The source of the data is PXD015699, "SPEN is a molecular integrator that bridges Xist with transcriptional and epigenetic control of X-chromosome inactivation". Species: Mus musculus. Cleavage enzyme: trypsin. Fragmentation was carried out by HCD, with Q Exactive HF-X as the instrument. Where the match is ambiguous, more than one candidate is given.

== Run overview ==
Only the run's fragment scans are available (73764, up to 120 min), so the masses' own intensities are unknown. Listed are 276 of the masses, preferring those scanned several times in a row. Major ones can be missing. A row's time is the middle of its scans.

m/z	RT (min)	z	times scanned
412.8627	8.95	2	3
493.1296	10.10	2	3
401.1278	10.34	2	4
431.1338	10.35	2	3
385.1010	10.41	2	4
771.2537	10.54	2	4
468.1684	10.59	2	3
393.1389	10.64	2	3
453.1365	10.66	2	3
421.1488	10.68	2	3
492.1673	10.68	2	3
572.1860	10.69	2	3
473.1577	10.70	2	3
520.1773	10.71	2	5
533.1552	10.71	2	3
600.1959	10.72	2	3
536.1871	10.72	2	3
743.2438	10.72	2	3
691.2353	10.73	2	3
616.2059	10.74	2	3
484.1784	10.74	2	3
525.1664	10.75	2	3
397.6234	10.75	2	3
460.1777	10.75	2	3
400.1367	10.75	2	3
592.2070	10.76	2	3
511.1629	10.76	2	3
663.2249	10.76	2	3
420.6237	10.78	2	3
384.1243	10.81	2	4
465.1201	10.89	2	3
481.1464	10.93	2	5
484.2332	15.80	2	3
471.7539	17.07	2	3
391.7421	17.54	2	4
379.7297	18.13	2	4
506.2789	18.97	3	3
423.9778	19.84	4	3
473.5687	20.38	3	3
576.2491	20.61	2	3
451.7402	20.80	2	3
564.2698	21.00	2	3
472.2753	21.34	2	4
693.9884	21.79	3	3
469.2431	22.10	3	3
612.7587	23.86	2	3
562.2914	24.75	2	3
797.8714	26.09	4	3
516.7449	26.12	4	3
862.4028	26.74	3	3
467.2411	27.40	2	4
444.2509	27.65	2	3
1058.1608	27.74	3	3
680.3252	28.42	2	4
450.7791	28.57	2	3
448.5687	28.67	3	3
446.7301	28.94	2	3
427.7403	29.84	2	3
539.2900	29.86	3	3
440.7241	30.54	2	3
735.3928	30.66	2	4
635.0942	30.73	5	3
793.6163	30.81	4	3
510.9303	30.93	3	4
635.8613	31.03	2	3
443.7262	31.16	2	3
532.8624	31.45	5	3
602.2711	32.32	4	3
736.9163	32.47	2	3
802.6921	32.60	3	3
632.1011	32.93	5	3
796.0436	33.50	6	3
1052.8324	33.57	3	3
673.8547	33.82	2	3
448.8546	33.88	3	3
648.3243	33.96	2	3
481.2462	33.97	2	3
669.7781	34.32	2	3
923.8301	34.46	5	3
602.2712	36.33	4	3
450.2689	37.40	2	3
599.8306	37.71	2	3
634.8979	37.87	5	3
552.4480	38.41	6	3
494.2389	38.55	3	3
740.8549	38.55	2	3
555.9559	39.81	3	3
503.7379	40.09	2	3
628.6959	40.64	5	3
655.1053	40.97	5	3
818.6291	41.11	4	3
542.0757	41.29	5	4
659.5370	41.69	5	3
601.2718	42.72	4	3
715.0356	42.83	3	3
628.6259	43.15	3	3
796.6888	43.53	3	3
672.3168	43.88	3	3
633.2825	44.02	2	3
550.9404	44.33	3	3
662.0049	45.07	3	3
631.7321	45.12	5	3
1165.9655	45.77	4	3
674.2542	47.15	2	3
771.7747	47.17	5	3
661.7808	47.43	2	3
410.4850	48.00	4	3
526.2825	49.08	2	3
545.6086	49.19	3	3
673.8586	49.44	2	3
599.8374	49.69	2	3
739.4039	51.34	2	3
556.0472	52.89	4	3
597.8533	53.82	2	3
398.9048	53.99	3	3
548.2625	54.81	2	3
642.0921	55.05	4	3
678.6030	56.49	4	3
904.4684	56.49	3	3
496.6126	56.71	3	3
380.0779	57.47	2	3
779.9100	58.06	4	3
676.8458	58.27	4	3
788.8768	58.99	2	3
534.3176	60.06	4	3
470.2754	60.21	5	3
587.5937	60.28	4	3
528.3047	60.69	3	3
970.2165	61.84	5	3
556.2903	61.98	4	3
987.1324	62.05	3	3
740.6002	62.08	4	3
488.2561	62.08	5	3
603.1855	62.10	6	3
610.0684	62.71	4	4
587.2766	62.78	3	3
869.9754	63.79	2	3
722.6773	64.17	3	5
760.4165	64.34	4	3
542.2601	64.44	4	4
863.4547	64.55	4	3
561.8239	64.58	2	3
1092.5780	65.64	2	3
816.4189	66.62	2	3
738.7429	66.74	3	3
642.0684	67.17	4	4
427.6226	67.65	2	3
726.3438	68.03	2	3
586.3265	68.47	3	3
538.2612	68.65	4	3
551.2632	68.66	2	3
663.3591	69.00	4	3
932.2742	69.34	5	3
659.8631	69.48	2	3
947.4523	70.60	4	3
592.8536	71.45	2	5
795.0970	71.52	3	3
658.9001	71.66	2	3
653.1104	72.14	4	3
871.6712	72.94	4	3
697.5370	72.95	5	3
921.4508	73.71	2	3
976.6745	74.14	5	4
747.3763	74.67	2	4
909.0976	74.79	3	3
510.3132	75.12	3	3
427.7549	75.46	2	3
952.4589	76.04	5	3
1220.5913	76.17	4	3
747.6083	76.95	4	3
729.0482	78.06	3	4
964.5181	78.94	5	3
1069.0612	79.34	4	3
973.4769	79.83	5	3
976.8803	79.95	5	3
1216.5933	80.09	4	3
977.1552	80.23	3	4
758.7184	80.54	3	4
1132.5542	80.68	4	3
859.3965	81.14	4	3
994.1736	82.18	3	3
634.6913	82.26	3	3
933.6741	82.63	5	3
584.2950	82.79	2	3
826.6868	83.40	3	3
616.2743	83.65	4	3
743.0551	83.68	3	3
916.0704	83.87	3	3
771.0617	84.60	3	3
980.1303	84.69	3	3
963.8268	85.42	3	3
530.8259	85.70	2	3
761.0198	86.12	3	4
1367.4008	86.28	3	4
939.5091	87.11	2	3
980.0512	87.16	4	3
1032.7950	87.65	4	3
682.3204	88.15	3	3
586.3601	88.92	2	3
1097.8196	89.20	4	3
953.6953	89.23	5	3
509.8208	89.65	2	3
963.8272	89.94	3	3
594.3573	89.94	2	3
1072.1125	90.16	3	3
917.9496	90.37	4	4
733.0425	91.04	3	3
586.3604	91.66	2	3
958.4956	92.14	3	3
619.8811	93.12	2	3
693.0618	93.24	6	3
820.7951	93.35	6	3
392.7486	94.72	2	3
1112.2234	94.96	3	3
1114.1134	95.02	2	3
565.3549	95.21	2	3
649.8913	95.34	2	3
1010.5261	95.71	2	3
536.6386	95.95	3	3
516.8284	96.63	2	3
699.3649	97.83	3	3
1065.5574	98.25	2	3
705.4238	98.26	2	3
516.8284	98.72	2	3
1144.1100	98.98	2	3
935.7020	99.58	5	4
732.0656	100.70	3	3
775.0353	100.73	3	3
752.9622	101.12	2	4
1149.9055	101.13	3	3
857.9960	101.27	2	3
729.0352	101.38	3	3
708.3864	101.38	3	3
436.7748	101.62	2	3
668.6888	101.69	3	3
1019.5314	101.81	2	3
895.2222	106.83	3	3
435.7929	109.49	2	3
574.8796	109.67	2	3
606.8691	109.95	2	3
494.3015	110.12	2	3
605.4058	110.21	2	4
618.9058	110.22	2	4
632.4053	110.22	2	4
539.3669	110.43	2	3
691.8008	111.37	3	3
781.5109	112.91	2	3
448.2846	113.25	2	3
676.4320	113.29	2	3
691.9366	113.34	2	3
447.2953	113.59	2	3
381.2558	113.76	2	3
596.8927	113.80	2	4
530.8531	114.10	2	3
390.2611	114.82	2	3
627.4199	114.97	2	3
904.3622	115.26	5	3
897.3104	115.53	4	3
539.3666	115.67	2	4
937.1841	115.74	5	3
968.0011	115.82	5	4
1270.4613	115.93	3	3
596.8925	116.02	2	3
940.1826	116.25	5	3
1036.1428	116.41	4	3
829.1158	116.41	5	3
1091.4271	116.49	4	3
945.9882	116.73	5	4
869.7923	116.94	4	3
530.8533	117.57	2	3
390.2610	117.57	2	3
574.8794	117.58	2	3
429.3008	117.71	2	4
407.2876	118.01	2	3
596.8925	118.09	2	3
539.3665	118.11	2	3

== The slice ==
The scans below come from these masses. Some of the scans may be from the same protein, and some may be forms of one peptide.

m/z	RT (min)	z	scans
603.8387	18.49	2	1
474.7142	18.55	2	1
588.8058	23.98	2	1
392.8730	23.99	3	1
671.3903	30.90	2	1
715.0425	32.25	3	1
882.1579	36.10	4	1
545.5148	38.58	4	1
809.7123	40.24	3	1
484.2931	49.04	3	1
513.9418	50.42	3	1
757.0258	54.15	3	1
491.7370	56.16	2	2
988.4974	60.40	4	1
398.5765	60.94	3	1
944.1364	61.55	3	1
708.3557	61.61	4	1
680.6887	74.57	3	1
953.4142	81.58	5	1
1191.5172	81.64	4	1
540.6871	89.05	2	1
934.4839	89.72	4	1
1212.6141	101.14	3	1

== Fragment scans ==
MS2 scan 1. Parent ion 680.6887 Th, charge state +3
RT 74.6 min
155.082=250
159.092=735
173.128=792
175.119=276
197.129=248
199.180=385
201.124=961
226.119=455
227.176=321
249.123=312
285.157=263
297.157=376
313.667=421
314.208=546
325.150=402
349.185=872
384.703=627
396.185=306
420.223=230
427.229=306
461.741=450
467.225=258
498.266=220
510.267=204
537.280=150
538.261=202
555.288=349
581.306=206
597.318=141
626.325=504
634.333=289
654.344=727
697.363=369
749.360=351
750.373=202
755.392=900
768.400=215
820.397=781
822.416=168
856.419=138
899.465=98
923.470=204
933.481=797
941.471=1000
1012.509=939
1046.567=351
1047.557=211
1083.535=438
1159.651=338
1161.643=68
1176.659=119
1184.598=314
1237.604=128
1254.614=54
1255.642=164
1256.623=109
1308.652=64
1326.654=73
Ranking: unassigned
Seems to contain ions of: TVLLLADQMISR, 2+, precursor 680.39. Ions: 175.119 [y1], 201.124 [b2], 314.208 [b3], 634.333 [y5], 749.360 [y6], 820.397 [y7], 933.481 [y8], 1046.567 [y9], 1159.651 [y10]

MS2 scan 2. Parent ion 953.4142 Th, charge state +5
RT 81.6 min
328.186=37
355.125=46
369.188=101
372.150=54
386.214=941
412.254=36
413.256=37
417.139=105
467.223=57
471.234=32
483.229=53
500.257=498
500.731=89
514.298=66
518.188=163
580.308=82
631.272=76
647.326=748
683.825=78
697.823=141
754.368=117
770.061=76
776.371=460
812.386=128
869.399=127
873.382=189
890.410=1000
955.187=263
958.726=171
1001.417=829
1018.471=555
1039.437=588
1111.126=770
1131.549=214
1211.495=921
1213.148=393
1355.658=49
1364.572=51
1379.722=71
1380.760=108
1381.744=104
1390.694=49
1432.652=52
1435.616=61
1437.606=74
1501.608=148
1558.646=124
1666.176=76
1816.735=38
Ranking:
  (ac)-SLSHLYRDGEGHLDDDDDDERENFEITDWDLQNEFNPNR	0.90
From: Tuftelin-interacting protein 11 (Tfip11, Q9ERA6)
Ions assigned: 386.214 [y3], 500.257 [y4], 647.326 [y5], 776.371 [y6], 890.410 [y7], 1018.471 [y8], 1131.549 [y9], 1432.652 [y11], 467.223 [b4], 580.308 [b5], 697.823 [b12^2], 754.368 [b13^2], 869.399 [b15^2], 1501.608 [b25^2], 1001.417 [b25^3], 1666.176 [b28^2], 1111.126 [b28^3], 1816.735 [b30^2], 1211.495 [b30^3], 369.188 [y3-17], 483.229 [y4-17], 873.382 [y7-17], 500.731 [y8-18^2], 372.150 [internal QNE], 417.139 [internal DWD], 518.188 [internal TDWD]

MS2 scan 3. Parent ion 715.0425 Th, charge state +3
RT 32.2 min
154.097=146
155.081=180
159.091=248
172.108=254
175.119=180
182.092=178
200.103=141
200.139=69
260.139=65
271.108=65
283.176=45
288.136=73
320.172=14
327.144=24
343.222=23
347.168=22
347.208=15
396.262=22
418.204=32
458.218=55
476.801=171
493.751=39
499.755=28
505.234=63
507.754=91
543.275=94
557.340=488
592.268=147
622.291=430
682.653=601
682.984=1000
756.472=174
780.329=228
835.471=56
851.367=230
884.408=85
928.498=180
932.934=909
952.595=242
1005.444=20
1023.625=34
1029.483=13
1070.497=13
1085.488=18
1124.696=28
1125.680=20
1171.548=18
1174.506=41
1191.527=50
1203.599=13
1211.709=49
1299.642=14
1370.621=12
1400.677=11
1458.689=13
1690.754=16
Ranking:
  WTGETNDKSTAPVAKPLATR	0.99
From: Polycomb protein Suz12 (Suz12, Q80U70)
Ions assigned: 175.119 [y1], 347.208 [y3], 557.340 [y5], 343.222 [y6^2], 756.472 [y7], 952.595 [y9], 476.801 [y9^2], 1023.625 [y10], 1211.709 [y12], 835.471 [y16^2], 928.498 [y18^2], 288.136 [b2], 1191.527 [b11], 1458.689 [b14], 327.144 [b3-18], 1174.506 [b11-17], 1370.621 [b13-17], 260.139 [a2], 396.262 [internal PVAK], 159.091 [imm(W)]

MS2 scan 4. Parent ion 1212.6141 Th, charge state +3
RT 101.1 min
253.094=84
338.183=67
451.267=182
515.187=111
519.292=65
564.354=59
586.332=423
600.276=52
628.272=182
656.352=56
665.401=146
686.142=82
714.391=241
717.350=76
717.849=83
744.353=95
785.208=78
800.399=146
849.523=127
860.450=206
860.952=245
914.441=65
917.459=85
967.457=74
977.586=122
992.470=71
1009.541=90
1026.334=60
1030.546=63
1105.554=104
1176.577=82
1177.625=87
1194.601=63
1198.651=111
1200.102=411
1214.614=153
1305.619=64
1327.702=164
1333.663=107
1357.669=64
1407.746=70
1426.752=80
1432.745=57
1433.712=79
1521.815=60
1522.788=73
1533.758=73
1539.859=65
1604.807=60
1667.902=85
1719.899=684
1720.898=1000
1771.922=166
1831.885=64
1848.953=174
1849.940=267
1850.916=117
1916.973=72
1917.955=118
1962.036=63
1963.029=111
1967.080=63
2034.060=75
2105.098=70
Ranking:
  TGKQEEAFTLAQEVAALEPTDDNSLQALTILYR	0.90
From: N-alpha-acetyltransferase 25, NatB auxiliary subunit (Naa25, Q8BWZ3)
Ions assigned: 338.183 [y2], 451.267 [y3], 564.354 [y4], 665.401 [y5], 849.523 [y7], 977.586 [y8], 1521.815 [y13], 1719.899 [y15], 860.450 [y15^2], 1848.953 [y16], 1962.036 [y17], 744.353 [b7], 992.470 [b9], 1105.554 [b10], 1176.577 [b11], 1433.712 [b13], 717.350 [b13^2], 1916.973 [b18], 1831.885 [y16-17], 717.849 [b13^2 M+1], 860.952 [y15^2 M+1], 1720.898 [y15 M+1], 1963.029 [y17 M+1]

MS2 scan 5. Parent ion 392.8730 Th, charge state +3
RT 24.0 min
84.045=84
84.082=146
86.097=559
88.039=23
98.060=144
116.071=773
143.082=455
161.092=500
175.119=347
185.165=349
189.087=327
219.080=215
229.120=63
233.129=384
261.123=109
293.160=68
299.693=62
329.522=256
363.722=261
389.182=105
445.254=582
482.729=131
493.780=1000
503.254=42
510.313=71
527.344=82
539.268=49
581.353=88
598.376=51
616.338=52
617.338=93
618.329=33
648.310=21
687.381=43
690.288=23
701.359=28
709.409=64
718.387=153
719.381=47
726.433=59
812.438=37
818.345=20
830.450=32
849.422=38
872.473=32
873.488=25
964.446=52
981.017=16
Ranking:
  VIDMTGREQK	0.99
From: Tuftelin-interacting protein 11 (Tfip11, Q9ERA6)
Ions assigned: 617.338 [y5], 718.387 [y6], 849.422 [y7], 964.446 [y8], 482.729 [y8^2], 539.268 [y9^2], 701.359 [y6-17], 185.165 [a2], 84.045 [imm(E-18)], 84.082 [imm(K-17)], 86.097 [imm(L/I)], 88.039 [imm(D)]

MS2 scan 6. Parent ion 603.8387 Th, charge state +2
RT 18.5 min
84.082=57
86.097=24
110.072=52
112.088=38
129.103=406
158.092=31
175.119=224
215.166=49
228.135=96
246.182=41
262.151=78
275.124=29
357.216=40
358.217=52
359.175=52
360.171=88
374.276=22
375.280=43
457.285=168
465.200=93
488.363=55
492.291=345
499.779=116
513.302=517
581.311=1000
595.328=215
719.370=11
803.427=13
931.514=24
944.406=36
Ranking: unidentified

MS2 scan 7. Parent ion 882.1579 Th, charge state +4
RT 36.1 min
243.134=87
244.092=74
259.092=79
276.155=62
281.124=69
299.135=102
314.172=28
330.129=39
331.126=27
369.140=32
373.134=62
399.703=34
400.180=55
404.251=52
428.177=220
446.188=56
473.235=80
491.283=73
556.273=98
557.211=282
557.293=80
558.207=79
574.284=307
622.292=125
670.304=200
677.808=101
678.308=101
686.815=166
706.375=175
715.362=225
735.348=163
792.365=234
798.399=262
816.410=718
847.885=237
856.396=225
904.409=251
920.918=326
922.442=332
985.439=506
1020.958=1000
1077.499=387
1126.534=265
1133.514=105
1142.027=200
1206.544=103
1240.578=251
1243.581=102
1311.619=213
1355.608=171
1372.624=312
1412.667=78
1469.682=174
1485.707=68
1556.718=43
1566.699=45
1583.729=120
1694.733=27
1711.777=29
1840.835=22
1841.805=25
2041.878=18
Ranking:
  LEKGESATPSNEEIAEEQNGTANGFSETNSKEK	0.99
From: Polycomb protein Suz12 (Suz12, Q80U70)
Ions assigned: 276.155 [y2], 404.251 [y3], 491.283 [y4], 706.375 [y6], 922.442 [y8], 1126.534 [y10], 1240.578 [y11], 1311.619 [y12], 1412.667 [y13], 1469.682 [y14], 735.348 [y14^2], 1583.729 [y15], 792.365 [y15^2], 1711.777 [y16], 856.396 [y16^2], 1840.835 [y17], 920.918 [y17^2], 985.439 [y18^2], 1020.958 [y19^2], 1077.499 [y20^2], 1142.027 [y21^2], 1206.544 [y22^2], 1355.608 [y25^2], 243.134 [b2], 557.293 [b5], 715.362 [b7], 816.410 [b8], 1243.581 [b12], 622.292 [b12^2], 1372.624 [b13], 686.815 [b13^2], 1485.707 [b14], 1566.699 [y15-17], 847.885 [y16-17^2], 1133.514 [y21-17^2], 798.399 [b8-18], 399.703 [b8-18^2], 677.808 [b13-18^2], 678.308 [b13-17^2], 244.092 [internal NE], 259.092 [internal EE], 281.124 [internal PSN-18], 299.135 [internal PSN], 314.172 [internal EIA], 330.129 [internal AEE], 331.126 [internal SNE], 373.134 [internal NEE], 400.180 [internal TPSN], 428.177 [internal PSNE], 670.304 [internal PSNEEI]

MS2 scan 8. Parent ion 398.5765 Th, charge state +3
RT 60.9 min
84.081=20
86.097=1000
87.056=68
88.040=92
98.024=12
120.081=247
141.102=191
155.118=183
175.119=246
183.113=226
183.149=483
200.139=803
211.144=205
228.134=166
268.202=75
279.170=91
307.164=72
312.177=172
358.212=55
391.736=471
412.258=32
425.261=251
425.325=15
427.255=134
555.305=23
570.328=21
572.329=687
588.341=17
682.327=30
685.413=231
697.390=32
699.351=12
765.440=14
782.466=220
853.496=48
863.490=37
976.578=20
Ranking:
  NLIAPIFLHR	0.99
From: Polycomb protein Suz12 (Suz12, Q80U70)
Ions assigned: 175.119 [y1], 312.177 [y2], 425.261 [y3], 572.329 [y4], 685.413 [y5], 782.466 [y6], 391.736 [y6^2], 853.496 [y7], 427.255 [y7^2], 228.134 [b2], 412.258 [b4], 555.305 [y4-17], 765.440 [y6-17], 87.056 [a1], 200.139 [a2], 183.149 [internal PI-28], 211.144 [internal PI], 358.212 [internal PIF], 86.097 [imm(L/I)], 120.081 [imm(F)]

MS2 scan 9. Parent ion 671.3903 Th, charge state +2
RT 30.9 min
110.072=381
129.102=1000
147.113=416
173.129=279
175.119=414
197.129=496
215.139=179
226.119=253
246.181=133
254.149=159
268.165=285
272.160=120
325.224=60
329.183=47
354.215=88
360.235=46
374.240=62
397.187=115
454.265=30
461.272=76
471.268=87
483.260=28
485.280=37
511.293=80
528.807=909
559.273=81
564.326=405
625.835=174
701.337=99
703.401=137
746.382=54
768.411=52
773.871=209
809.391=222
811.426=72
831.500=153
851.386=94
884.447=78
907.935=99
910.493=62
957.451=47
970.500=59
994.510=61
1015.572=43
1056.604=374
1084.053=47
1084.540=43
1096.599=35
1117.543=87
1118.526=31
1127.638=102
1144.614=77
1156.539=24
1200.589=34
Ranking:
  LTAPQKELSQVK	0.99
From: Tuftelin-interacting protein 11 (Tfip11, Q9ERA6)
Ions assigned: 147.113 [y1], 246.181 [y2], 374.240 [y3], 461.272 [y4], 703.401 [y6], 831.500 [y7], 1056.604 [y9], 528.807 [y9^2], 1127.638 [y10], 564.326 [y10^2], 215.139 [b2], 511.293 [b5], 1096.599 [b10], 129.102 [y1-18], 197.129 [b2-18], 268.165 [b3-18], 226.119 [internal PQ], 329.183 [internal LSQ], 354.215 [internal PQK], 483.260 [internal PQKE]

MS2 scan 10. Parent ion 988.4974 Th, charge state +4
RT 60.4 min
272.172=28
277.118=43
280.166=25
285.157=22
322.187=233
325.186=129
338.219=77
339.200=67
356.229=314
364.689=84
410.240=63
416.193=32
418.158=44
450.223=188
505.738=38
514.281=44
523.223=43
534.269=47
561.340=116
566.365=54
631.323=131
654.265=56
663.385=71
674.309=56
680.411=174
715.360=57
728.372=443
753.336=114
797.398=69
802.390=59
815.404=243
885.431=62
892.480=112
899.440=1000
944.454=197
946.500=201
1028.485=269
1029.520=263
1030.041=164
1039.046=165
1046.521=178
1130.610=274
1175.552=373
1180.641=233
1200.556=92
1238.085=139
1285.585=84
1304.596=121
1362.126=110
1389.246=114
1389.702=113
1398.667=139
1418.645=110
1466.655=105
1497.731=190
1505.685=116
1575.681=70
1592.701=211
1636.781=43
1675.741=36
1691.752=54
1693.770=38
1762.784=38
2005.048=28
Ranking:
  KQVPLNPDLNQTKPGNFPSLAVSSNEFEPSNSHMVK	0.99
From: Polycomb protein Suz12 (Suz12, Q80U70)
Ions assigned: 514.281 [y4], 715.360 [y6], 802.390 [y7], 899.440 [y8], 450.223 [y8^2], 1028.485 [y9], 1175.552 [y10], 1304.596 [y11], 1418.645 [y12], 1505.685 [y13], 753.336 [y13^2], 1592.701 [y14], 1691.752 [y15], 1762.784 [y16], 1238.085 [y23^2], 356.229 [b3], 566.365 [b5], 680.411 [b6], 892.480 [b8], 946.500 [b17^2], 1130.610 [b21^2], 505.738 [y9-18^2], 1575.681 [y14-17], 338.219 [b3-18], 339.200 [b3-17], 663.385 [b6-17], 1030.041 [b19-17^2], 277.118 [internal EF], 325.186 [internal QVP], 416.193 [internal PGNF], 418.158 [internal SSNE], 523.223 [internal PSNSH], 654.265 [internal PSNSHM]

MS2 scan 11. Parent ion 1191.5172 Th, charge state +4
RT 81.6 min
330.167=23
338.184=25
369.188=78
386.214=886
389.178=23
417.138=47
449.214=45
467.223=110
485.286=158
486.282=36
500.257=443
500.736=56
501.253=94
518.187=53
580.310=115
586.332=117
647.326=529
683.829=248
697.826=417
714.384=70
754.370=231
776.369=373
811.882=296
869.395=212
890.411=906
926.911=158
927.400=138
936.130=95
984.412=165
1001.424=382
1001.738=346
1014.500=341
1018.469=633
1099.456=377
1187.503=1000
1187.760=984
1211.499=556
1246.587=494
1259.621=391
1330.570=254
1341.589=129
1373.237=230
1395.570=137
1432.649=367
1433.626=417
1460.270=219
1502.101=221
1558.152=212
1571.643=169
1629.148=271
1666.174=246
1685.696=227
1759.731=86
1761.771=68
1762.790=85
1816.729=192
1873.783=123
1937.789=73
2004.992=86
Same neutral mass as scan 2, at another charge and at about the same time. Recurring here: scan 2's b30^3, y3, y4, y5, y6, y7, y8 and y11.
Ranking:
  (ac)-SLSHLYRDGEGHLDDDDDDERENFEITDWDLQNEFNPNR	0.99
From: Tuftelin-interacting protein 11 (Tfip11, Q9ERA6)
Ions assigned: 386.214 [y3], 500.257 [y4], 647.326 [y5], 776.369 [y6], 890.411 [y7], 1018.469 [y8], 1246.587 [y10], 1432.649 [y11], 330.167 [b3], 467.223 [b4], 580.310 [b5], 1014.500 [b8], 697.826 [b12^2], 754.370 [b13^2], 811.882 [b14^2], 869.395 [b15^2], 926.911 [b16^2], 984.412 [b17^2], 1099.456 [b19^2], 1001.424 [b25^3], 1558.152 [b26^2], 1666.174 [b28^2], 1816.729 [b30^2], 1211.499 [b30^3], 369.188 [y3-17], 500.736 [y8-18^2], 449.214 [b4-18], 338.184 [internal LSH], 417.138 [internal DWD], 518.187 [internal TDWD]

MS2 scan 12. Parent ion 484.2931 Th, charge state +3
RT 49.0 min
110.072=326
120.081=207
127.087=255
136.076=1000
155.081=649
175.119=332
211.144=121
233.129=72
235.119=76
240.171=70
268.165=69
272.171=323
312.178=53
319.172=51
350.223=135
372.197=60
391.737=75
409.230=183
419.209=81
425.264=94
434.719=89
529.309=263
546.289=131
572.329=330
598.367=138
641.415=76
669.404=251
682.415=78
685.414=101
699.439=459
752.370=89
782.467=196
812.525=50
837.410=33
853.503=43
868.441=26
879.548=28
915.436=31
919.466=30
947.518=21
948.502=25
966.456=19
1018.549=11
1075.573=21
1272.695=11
Relative to scan 8, this peptide measures about 257.15 Da heavier. Shared peaks include scan 8's y1, y2, y3, y4, y5, y6, y6^2 and y7. Shifted by that mass: that scan's b4 to 669.404 (b6 here).
Ranking:
  TRNLIAPIFLHR	0.99
From: Polycomb protein Suz12 (Suz12, Q80U70)
Ions assigned: 175.119 [y1], 312.178 [y2], 425.264 [y3], 572.329 [y4], 685.414 [y5], 782.467 [y6], 391.737 [y6^2], 853.503 [y7], 372.197 [b3], 598.367 [b5], 669.404 [b6], 879.548 [b8], 110.072 [imm(H)], 120.081 [imm(F)]

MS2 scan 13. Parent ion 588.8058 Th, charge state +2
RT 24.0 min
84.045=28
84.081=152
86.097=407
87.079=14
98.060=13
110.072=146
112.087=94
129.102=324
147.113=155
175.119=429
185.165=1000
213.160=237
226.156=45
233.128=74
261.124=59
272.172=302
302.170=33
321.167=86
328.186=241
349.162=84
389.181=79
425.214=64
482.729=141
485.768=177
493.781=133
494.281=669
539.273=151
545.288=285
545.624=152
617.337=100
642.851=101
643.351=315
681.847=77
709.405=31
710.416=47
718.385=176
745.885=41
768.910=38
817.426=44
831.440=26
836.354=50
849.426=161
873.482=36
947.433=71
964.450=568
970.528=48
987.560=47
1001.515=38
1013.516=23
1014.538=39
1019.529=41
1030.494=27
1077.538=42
The same neutral mass as scan 5, in a different charge state and at about the same time. Recurring here: that scan's y5, y6, y7, y8, y8^2 and y9^2.
Ranking:
  VIDMTGREQK	0.99
From: Tuftelin-interacting protein 11 (Tfip11, Q9ERA6)
Ions assigned: 147.113 [y1], 617.337 [y5], 718.385 [y6], 849.426 [y7], 425.214 [y7^2], 964.450 [y8], 482.729 [y8^2], 1077.538 [y9], 539.273 [y9^2], 213.160 [b2], 328.186 [b3], 1030.494 [b9], 129.102 [y1-18], 947.433 [y8-17], 185.165 [a2], 84.045 [imm(E-18)], 84.081 [imm(K-17)], 86.097 [imm(L/I)], 112.087 [imm(R-17)]

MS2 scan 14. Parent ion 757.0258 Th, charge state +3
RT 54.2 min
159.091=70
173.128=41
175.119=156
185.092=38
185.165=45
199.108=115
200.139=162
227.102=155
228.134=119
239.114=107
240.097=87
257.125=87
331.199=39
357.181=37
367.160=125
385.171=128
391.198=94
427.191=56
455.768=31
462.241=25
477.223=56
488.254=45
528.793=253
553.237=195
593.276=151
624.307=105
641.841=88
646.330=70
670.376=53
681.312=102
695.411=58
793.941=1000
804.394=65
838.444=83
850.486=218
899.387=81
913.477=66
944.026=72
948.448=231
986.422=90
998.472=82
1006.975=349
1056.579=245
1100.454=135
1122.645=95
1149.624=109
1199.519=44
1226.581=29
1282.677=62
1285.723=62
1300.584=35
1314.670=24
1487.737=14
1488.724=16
Ranking:
  QQPSRQPFTVNSMSGFGMNR	0.90
From: CCR4-NOT transcription complex subunit 2 (Cnot2, Q8C5L3)
Ions assigned: 175.119 [y1], 477.223 [y4], 239.114 [y4^2], 681.312 [y6], 899.387 [y8], 986.422 [y9], 1100.454 [y10], 1199.519 [y11], 1300.584 [y12], 1006.975 [y18^2], 257.125 [b2], 998.472 [y18-17^2], 240.097 [b2-17]
Another precursor seems to contribute: VLVTEQIPSQNLGSASSGQAQR, 3+, precursor 757.40. Ions: 646.330 [y6], 670.376 [b6], 804.394 [y8], 948.448 [y10]

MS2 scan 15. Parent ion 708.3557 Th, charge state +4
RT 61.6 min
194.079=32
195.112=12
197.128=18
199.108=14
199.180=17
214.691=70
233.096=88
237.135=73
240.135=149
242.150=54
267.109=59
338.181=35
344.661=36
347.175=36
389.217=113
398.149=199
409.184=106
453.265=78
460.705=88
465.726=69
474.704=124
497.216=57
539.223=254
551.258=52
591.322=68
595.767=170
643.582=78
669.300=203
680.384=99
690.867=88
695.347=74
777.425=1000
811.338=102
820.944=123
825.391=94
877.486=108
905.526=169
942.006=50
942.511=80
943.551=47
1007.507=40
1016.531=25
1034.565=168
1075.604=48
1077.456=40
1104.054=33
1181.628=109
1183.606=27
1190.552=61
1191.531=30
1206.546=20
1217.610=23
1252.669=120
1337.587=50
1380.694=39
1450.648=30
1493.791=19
Ranking:
  MEHVQADHELFLQAFEKPTQIYR	0.99
From: Polycomb protein Suz12 (Suz12, Q80U70)
Ions assigned: 338.181 [y2], 680.384 [y5], 777.425 [y6], 389.217 [y6^2], 905.526 [y7], 453.265 [y7^2], 1034.565 [y8], 1181.628 [y9], 591.322 [y9^2], 1252.669 [y10], 690.867 [y11^2], 1493.791 [y12], 820.944 [y13^2], 877.486 [y14^2], 942.006 [y15^2], 398.149 [b3], 497.216 [b4], 811.338 [b7], 474.704 [b8^2], 1077.456 [b9], 539.223 [b9^2], 595.767 [b10^2], 1337.587 [b11], 669.300 [b11^2], 825.391 [b14^2], 233.096 [a2], 199.108 [internal PT], 237.135 [internal HV], 242.150 [internal LQ], 267.109 [internal EH], 942.511 [y15^2 M+1]

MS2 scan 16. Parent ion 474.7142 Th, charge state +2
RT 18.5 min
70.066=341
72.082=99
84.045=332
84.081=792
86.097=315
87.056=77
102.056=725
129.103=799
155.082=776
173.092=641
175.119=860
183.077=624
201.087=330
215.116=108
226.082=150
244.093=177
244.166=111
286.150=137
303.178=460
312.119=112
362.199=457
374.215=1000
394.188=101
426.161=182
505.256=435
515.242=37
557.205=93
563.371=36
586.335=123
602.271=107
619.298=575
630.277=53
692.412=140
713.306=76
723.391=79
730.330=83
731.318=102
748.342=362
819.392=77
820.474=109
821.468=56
Ranking:
  EAENMAQR	0.99
From: Tuftelin-interacting protein 11 (Tfip11, Q9ERA6)
Ions assigned: 175.119 [y1], 303.178 [y2], 374.215 [y3], 505.256 [y4], 619.298 [y5], 748.342 [y6], 201.087 [b2], 286.150 [y2-17], 602.271 [y5-17], 730.330 [y6-18], 731.318 [y6-17], 183.077 [b2-18], 312.119 [b3-18], 426.161 [b4-18], 557.205 [b5-18], 102.056 [a1], 173.092 [a2], 226.082 [internal EN-18], 244.093 [internal EN], 84.045 [imm(E-18)], 87.056 [imm(N)]

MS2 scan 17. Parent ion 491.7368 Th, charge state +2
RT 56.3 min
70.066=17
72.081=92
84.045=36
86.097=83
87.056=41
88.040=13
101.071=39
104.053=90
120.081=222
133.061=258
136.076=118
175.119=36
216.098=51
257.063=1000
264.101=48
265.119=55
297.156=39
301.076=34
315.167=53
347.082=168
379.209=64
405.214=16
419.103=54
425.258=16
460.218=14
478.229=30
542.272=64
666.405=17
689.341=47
Ranking: unassigned

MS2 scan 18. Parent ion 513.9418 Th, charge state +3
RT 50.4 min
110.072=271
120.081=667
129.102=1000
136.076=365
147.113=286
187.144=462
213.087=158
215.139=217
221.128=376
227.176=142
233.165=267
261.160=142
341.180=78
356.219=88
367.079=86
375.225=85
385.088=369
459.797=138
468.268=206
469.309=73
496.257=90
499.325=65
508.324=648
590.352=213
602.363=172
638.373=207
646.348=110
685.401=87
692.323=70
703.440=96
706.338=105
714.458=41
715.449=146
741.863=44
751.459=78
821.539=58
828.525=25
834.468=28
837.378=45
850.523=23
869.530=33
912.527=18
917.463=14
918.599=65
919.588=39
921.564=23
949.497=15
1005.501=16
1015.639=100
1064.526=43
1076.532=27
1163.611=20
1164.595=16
Ranking:
  TFKVDDMLSKVEK	0.99
From: Polycomb protein Suz12 (Suz12, Q80U70)
Ions assigned: 147.113 [y1], 375.225 [y3], 590.352 [y5], 703.440 [y6], 834.468 [y7], 949.497 [y8], 1064.526 [y9], 1163.611 [y10], 646.348 [y11^2], 706.338 [b6], 837.378 [b7], 129.102 [y1-18], 221.128 [a2], 120.081 [imm(F)]
Another precursor seems to contribute: TLDPKDWKNQDHYAVLGLGHVR, 5+, precursor 513.27. Ions: 215.139 [b2], 468.268 [y4], 638.373 [y6], 751.459 [y7], 850.523 [y8], 921.564 [y9]

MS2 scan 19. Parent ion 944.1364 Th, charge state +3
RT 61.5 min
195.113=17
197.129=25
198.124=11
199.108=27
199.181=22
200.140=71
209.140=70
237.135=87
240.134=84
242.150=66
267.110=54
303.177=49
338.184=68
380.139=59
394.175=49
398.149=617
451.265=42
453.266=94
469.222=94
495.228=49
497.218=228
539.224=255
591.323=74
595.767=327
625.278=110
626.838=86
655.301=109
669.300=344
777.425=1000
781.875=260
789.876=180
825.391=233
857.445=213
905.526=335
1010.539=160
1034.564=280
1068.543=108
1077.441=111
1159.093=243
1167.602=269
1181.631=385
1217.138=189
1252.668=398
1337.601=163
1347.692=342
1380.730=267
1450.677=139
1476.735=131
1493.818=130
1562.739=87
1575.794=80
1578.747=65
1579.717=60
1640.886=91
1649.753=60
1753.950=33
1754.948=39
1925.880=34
Same neutral mass as scan 15, in a different charge state and at about the same time. Recurring here: scan 15's y6, y7, y7^2, y8, y9, y9^2, y10 and y12.
Ranking:
  MEHVQADHELFLQAFEKPTQIYR	0.99
From: Polycomb protein Suz12 (Suz12, Q80U70)
Ions assigned: 338.184 [y2], 451.265 [y3], 777.425 [y6], 905.526 [y7], 453.266 [y7^2], 1034.564 [y8], 1181.631 [y9], 591.323 [y9^2], 1252.668 [y10], 626.838 [y10^2], 1380.730 [y11], 1493.818 [y12], 1640.886 [y13], 1753.950 [y14], 1010.539 [y16^2], 1167.602 [y19^2], 1217.138 [y20^2], 857.445 [y21^3], 398.149 [b3], 497.218 [b4], 625.278 [b5], 1077.441 [b9], 539.224 [b9^2], 595.767 [b10^2], 1337.601 [b11], 669.300 [b11^2], 1450.677 [b12], 1578.747 [b13], 789.876 [b13^2], 1649.753 [b14], 825.391 [b14^2], 1925.880 [b16], 1159.093 [y19-17^2], 380.139 [b3-18], 469.222 [a4], 199.108 [internal PT], 209.140 [internal HV-28], 237.135 [internal HV], 242.150 [internal LQ], 267.110 [internal EH], 1754.948 [y14 M+1]

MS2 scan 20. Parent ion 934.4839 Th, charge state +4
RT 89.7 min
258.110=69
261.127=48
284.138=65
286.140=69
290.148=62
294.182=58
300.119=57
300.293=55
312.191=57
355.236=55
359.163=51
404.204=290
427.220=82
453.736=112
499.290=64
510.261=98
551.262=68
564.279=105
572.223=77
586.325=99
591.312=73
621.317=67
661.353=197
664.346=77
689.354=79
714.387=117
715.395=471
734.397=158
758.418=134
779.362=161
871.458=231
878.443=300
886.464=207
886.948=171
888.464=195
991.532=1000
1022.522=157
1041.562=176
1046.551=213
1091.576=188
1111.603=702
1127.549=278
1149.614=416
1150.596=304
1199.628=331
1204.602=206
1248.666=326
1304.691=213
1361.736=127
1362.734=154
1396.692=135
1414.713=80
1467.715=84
Ranking:
  LQKEVDNWNPLTDTVPIHSWIHPWLPLMQAR	0.90
From: Tuftelin-interacting protein 11 (Tfip11, Q9ERA6)
Ions assigned: 715.395 [y6], 1111.603 [y9], 1248.666 [y10], 1361.736 [y11], 886.464 [y14^2], 591.312 [y14^3], 991.532 [y16^2], 661.353 [y16^3], 1091.576 [y18^2], 1199.628 [y20^2], 1304.691 [y22^2], 1046.551 [y26^3], 499.290 [b4], 1127.549 [b9], 564.279 [b9^2], 284.138 [internal PW], 294.182 [internal PLT-18], 312.191 [internal PLT], 427.220 [internal PLTD], 621.317 [internal PIHSW], 734.397 [internal PIHSWI], 1362.734 [y11 M+1]

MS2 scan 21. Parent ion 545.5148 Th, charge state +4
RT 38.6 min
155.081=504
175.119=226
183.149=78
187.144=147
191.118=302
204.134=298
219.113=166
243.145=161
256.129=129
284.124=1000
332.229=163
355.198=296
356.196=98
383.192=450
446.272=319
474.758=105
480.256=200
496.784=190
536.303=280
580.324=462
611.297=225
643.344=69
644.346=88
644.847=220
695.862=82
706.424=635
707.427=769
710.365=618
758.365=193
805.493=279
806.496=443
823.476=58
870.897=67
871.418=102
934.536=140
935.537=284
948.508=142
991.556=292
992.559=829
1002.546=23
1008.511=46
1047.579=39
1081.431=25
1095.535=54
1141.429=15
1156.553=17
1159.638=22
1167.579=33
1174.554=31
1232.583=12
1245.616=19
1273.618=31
Ranking:
  KVPNSEEYHSHLFMAYAR	0.90
From: N-alpha-acetyltransferase 25, NatB auxiliary subunit (Naa25, Q8BWZ3)
Ions assigned: 175.119 [y1], 480.256 [y4], 611.297 [y5], 758.365 [y6], 1008.511 [y8], 1095.535 [y9], 870.897 [y14^2]

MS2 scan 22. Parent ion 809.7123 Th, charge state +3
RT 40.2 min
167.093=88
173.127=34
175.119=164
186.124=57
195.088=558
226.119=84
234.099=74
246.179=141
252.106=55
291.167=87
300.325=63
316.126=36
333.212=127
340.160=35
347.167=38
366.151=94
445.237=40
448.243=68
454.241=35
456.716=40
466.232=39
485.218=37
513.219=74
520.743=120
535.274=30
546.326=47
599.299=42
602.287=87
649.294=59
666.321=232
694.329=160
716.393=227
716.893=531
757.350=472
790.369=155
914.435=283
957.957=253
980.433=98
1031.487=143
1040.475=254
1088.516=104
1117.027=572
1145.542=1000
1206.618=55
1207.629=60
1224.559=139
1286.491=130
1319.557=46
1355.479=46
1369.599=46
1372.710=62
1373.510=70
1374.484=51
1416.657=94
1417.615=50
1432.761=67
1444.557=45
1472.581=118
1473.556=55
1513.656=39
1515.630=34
Ranking:
  HGGNFSGAR(me2)FGSPSPGGYPGSYSR	0.35
From: M-phase-specific PLK1-interacting protein (Mplkip, Q9D011), if the peptide is right
Ions assigned: 175.119 [y1], 666.321 [y6], 1040.475 [y10], 520.743 [y10^2], 1224.559 [y12], 914.435 [y18^2], 957.957 [y19^2], 1031.487 [y20^2], 1088.516 [y21^2], 1117.027 [y22^2], 1145.542 [y23^2], 195.088 [b2], 252.106 [b3], 366.151 [b4], 513.219 [b5], 602.287 [b12^2], 694.329 [b14^2], 649.294 [y6-17], 234.099 [b3-18], 167.093 [a2]

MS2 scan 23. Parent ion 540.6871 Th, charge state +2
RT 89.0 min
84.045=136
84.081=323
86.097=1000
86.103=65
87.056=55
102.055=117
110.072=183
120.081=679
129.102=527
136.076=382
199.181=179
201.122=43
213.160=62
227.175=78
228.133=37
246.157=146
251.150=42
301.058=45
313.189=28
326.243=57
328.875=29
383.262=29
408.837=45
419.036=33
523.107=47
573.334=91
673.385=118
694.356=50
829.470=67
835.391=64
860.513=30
Ranking: no confident match

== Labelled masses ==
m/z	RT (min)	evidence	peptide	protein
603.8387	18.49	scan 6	unknown	-
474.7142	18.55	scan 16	EAENMAQR	Tfip11
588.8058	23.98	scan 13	VIDMTGREQK	Tfip11
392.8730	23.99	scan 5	VIDMTGREQK	Tfip11
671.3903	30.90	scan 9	LTAPQKELSQVK	Tfip11
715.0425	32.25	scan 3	WTGETNDKSTAPVAKPLATR	Suz12
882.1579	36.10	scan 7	LEKGESATPSNEEIAEEQNGTANGFSETNSKEK	Suz12
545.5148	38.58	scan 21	KVPNSEEYHSHLFMAYAR	Naa25
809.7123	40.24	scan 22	HGGNFSGAR(me2)FGSPSPGGYPGSYSR (only a guess)	Mplkip, if the peptide is right
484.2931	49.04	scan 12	TRNLIAPIFLHR	Suz12
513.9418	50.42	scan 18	TFKVDDMLSKVEK	Suz12
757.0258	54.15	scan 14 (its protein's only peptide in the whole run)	QQPSRQPFTVNSMSGFGMNR	Cnot2 (rests on one peptide)
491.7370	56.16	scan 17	unknown	-
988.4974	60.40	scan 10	KQVPLNPDLNQTKPGNFPSLAVSSNEFEPSNSHMVK	Suz12
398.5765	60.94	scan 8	NLIAPIFLHR	Suz12
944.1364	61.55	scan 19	MEHVQADHELFLQAFEKPTQIYR	Suz12
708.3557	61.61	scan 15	MEHVQADHELFLQAFEKPTQIYR	Suz12
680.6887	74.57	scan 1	unknown	-
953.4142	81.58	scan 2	(ac)-SLSHLYRDGEGHLDDDDDDERENFEITDWDLQNEFNPNR	Tfip11
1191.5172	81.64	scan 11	(ac)-SLSHLYRDGEGHLDDDDDDERENFEITDWDLQNEFNPNR	Tfip11
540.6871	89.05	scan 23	unknown	-
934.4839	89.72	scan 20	LQKEVDNWNPLTDTVPIHSWIHPWLPLMQAR	Tfip11
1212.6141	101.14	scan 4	TGKQEEAFTLAQEVAALEPTDDNSLQALTILYR	Naa25

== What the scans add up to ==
- Scans 2, 5, 9, 11, 13, 16 and 20: 5 peptides of Tuftelin-interacting protein 11 (Tfip11, Q9ERA6). These scans cover residues 2-40, 257-278, 533-563 and 754-761 of its 838 residues.
- Scans 3, 7, 8, 10, 12, 15, 18 and 19: 7 peptides of Polycomb protein Suz12 (Suz12, Q80U70). These scans cover residues 78-100, 104-115, 133-145, 213-248, 363-382 and 690-722 of its 741 residues.
- Scans 4 and 21: 2 peptides of N-alpha-acetyltransferase 25, NatB auxiliary subunit (Naa25, Q8BWZ3). These scans cover residues 58-90 and 108-125 of its 972 residues.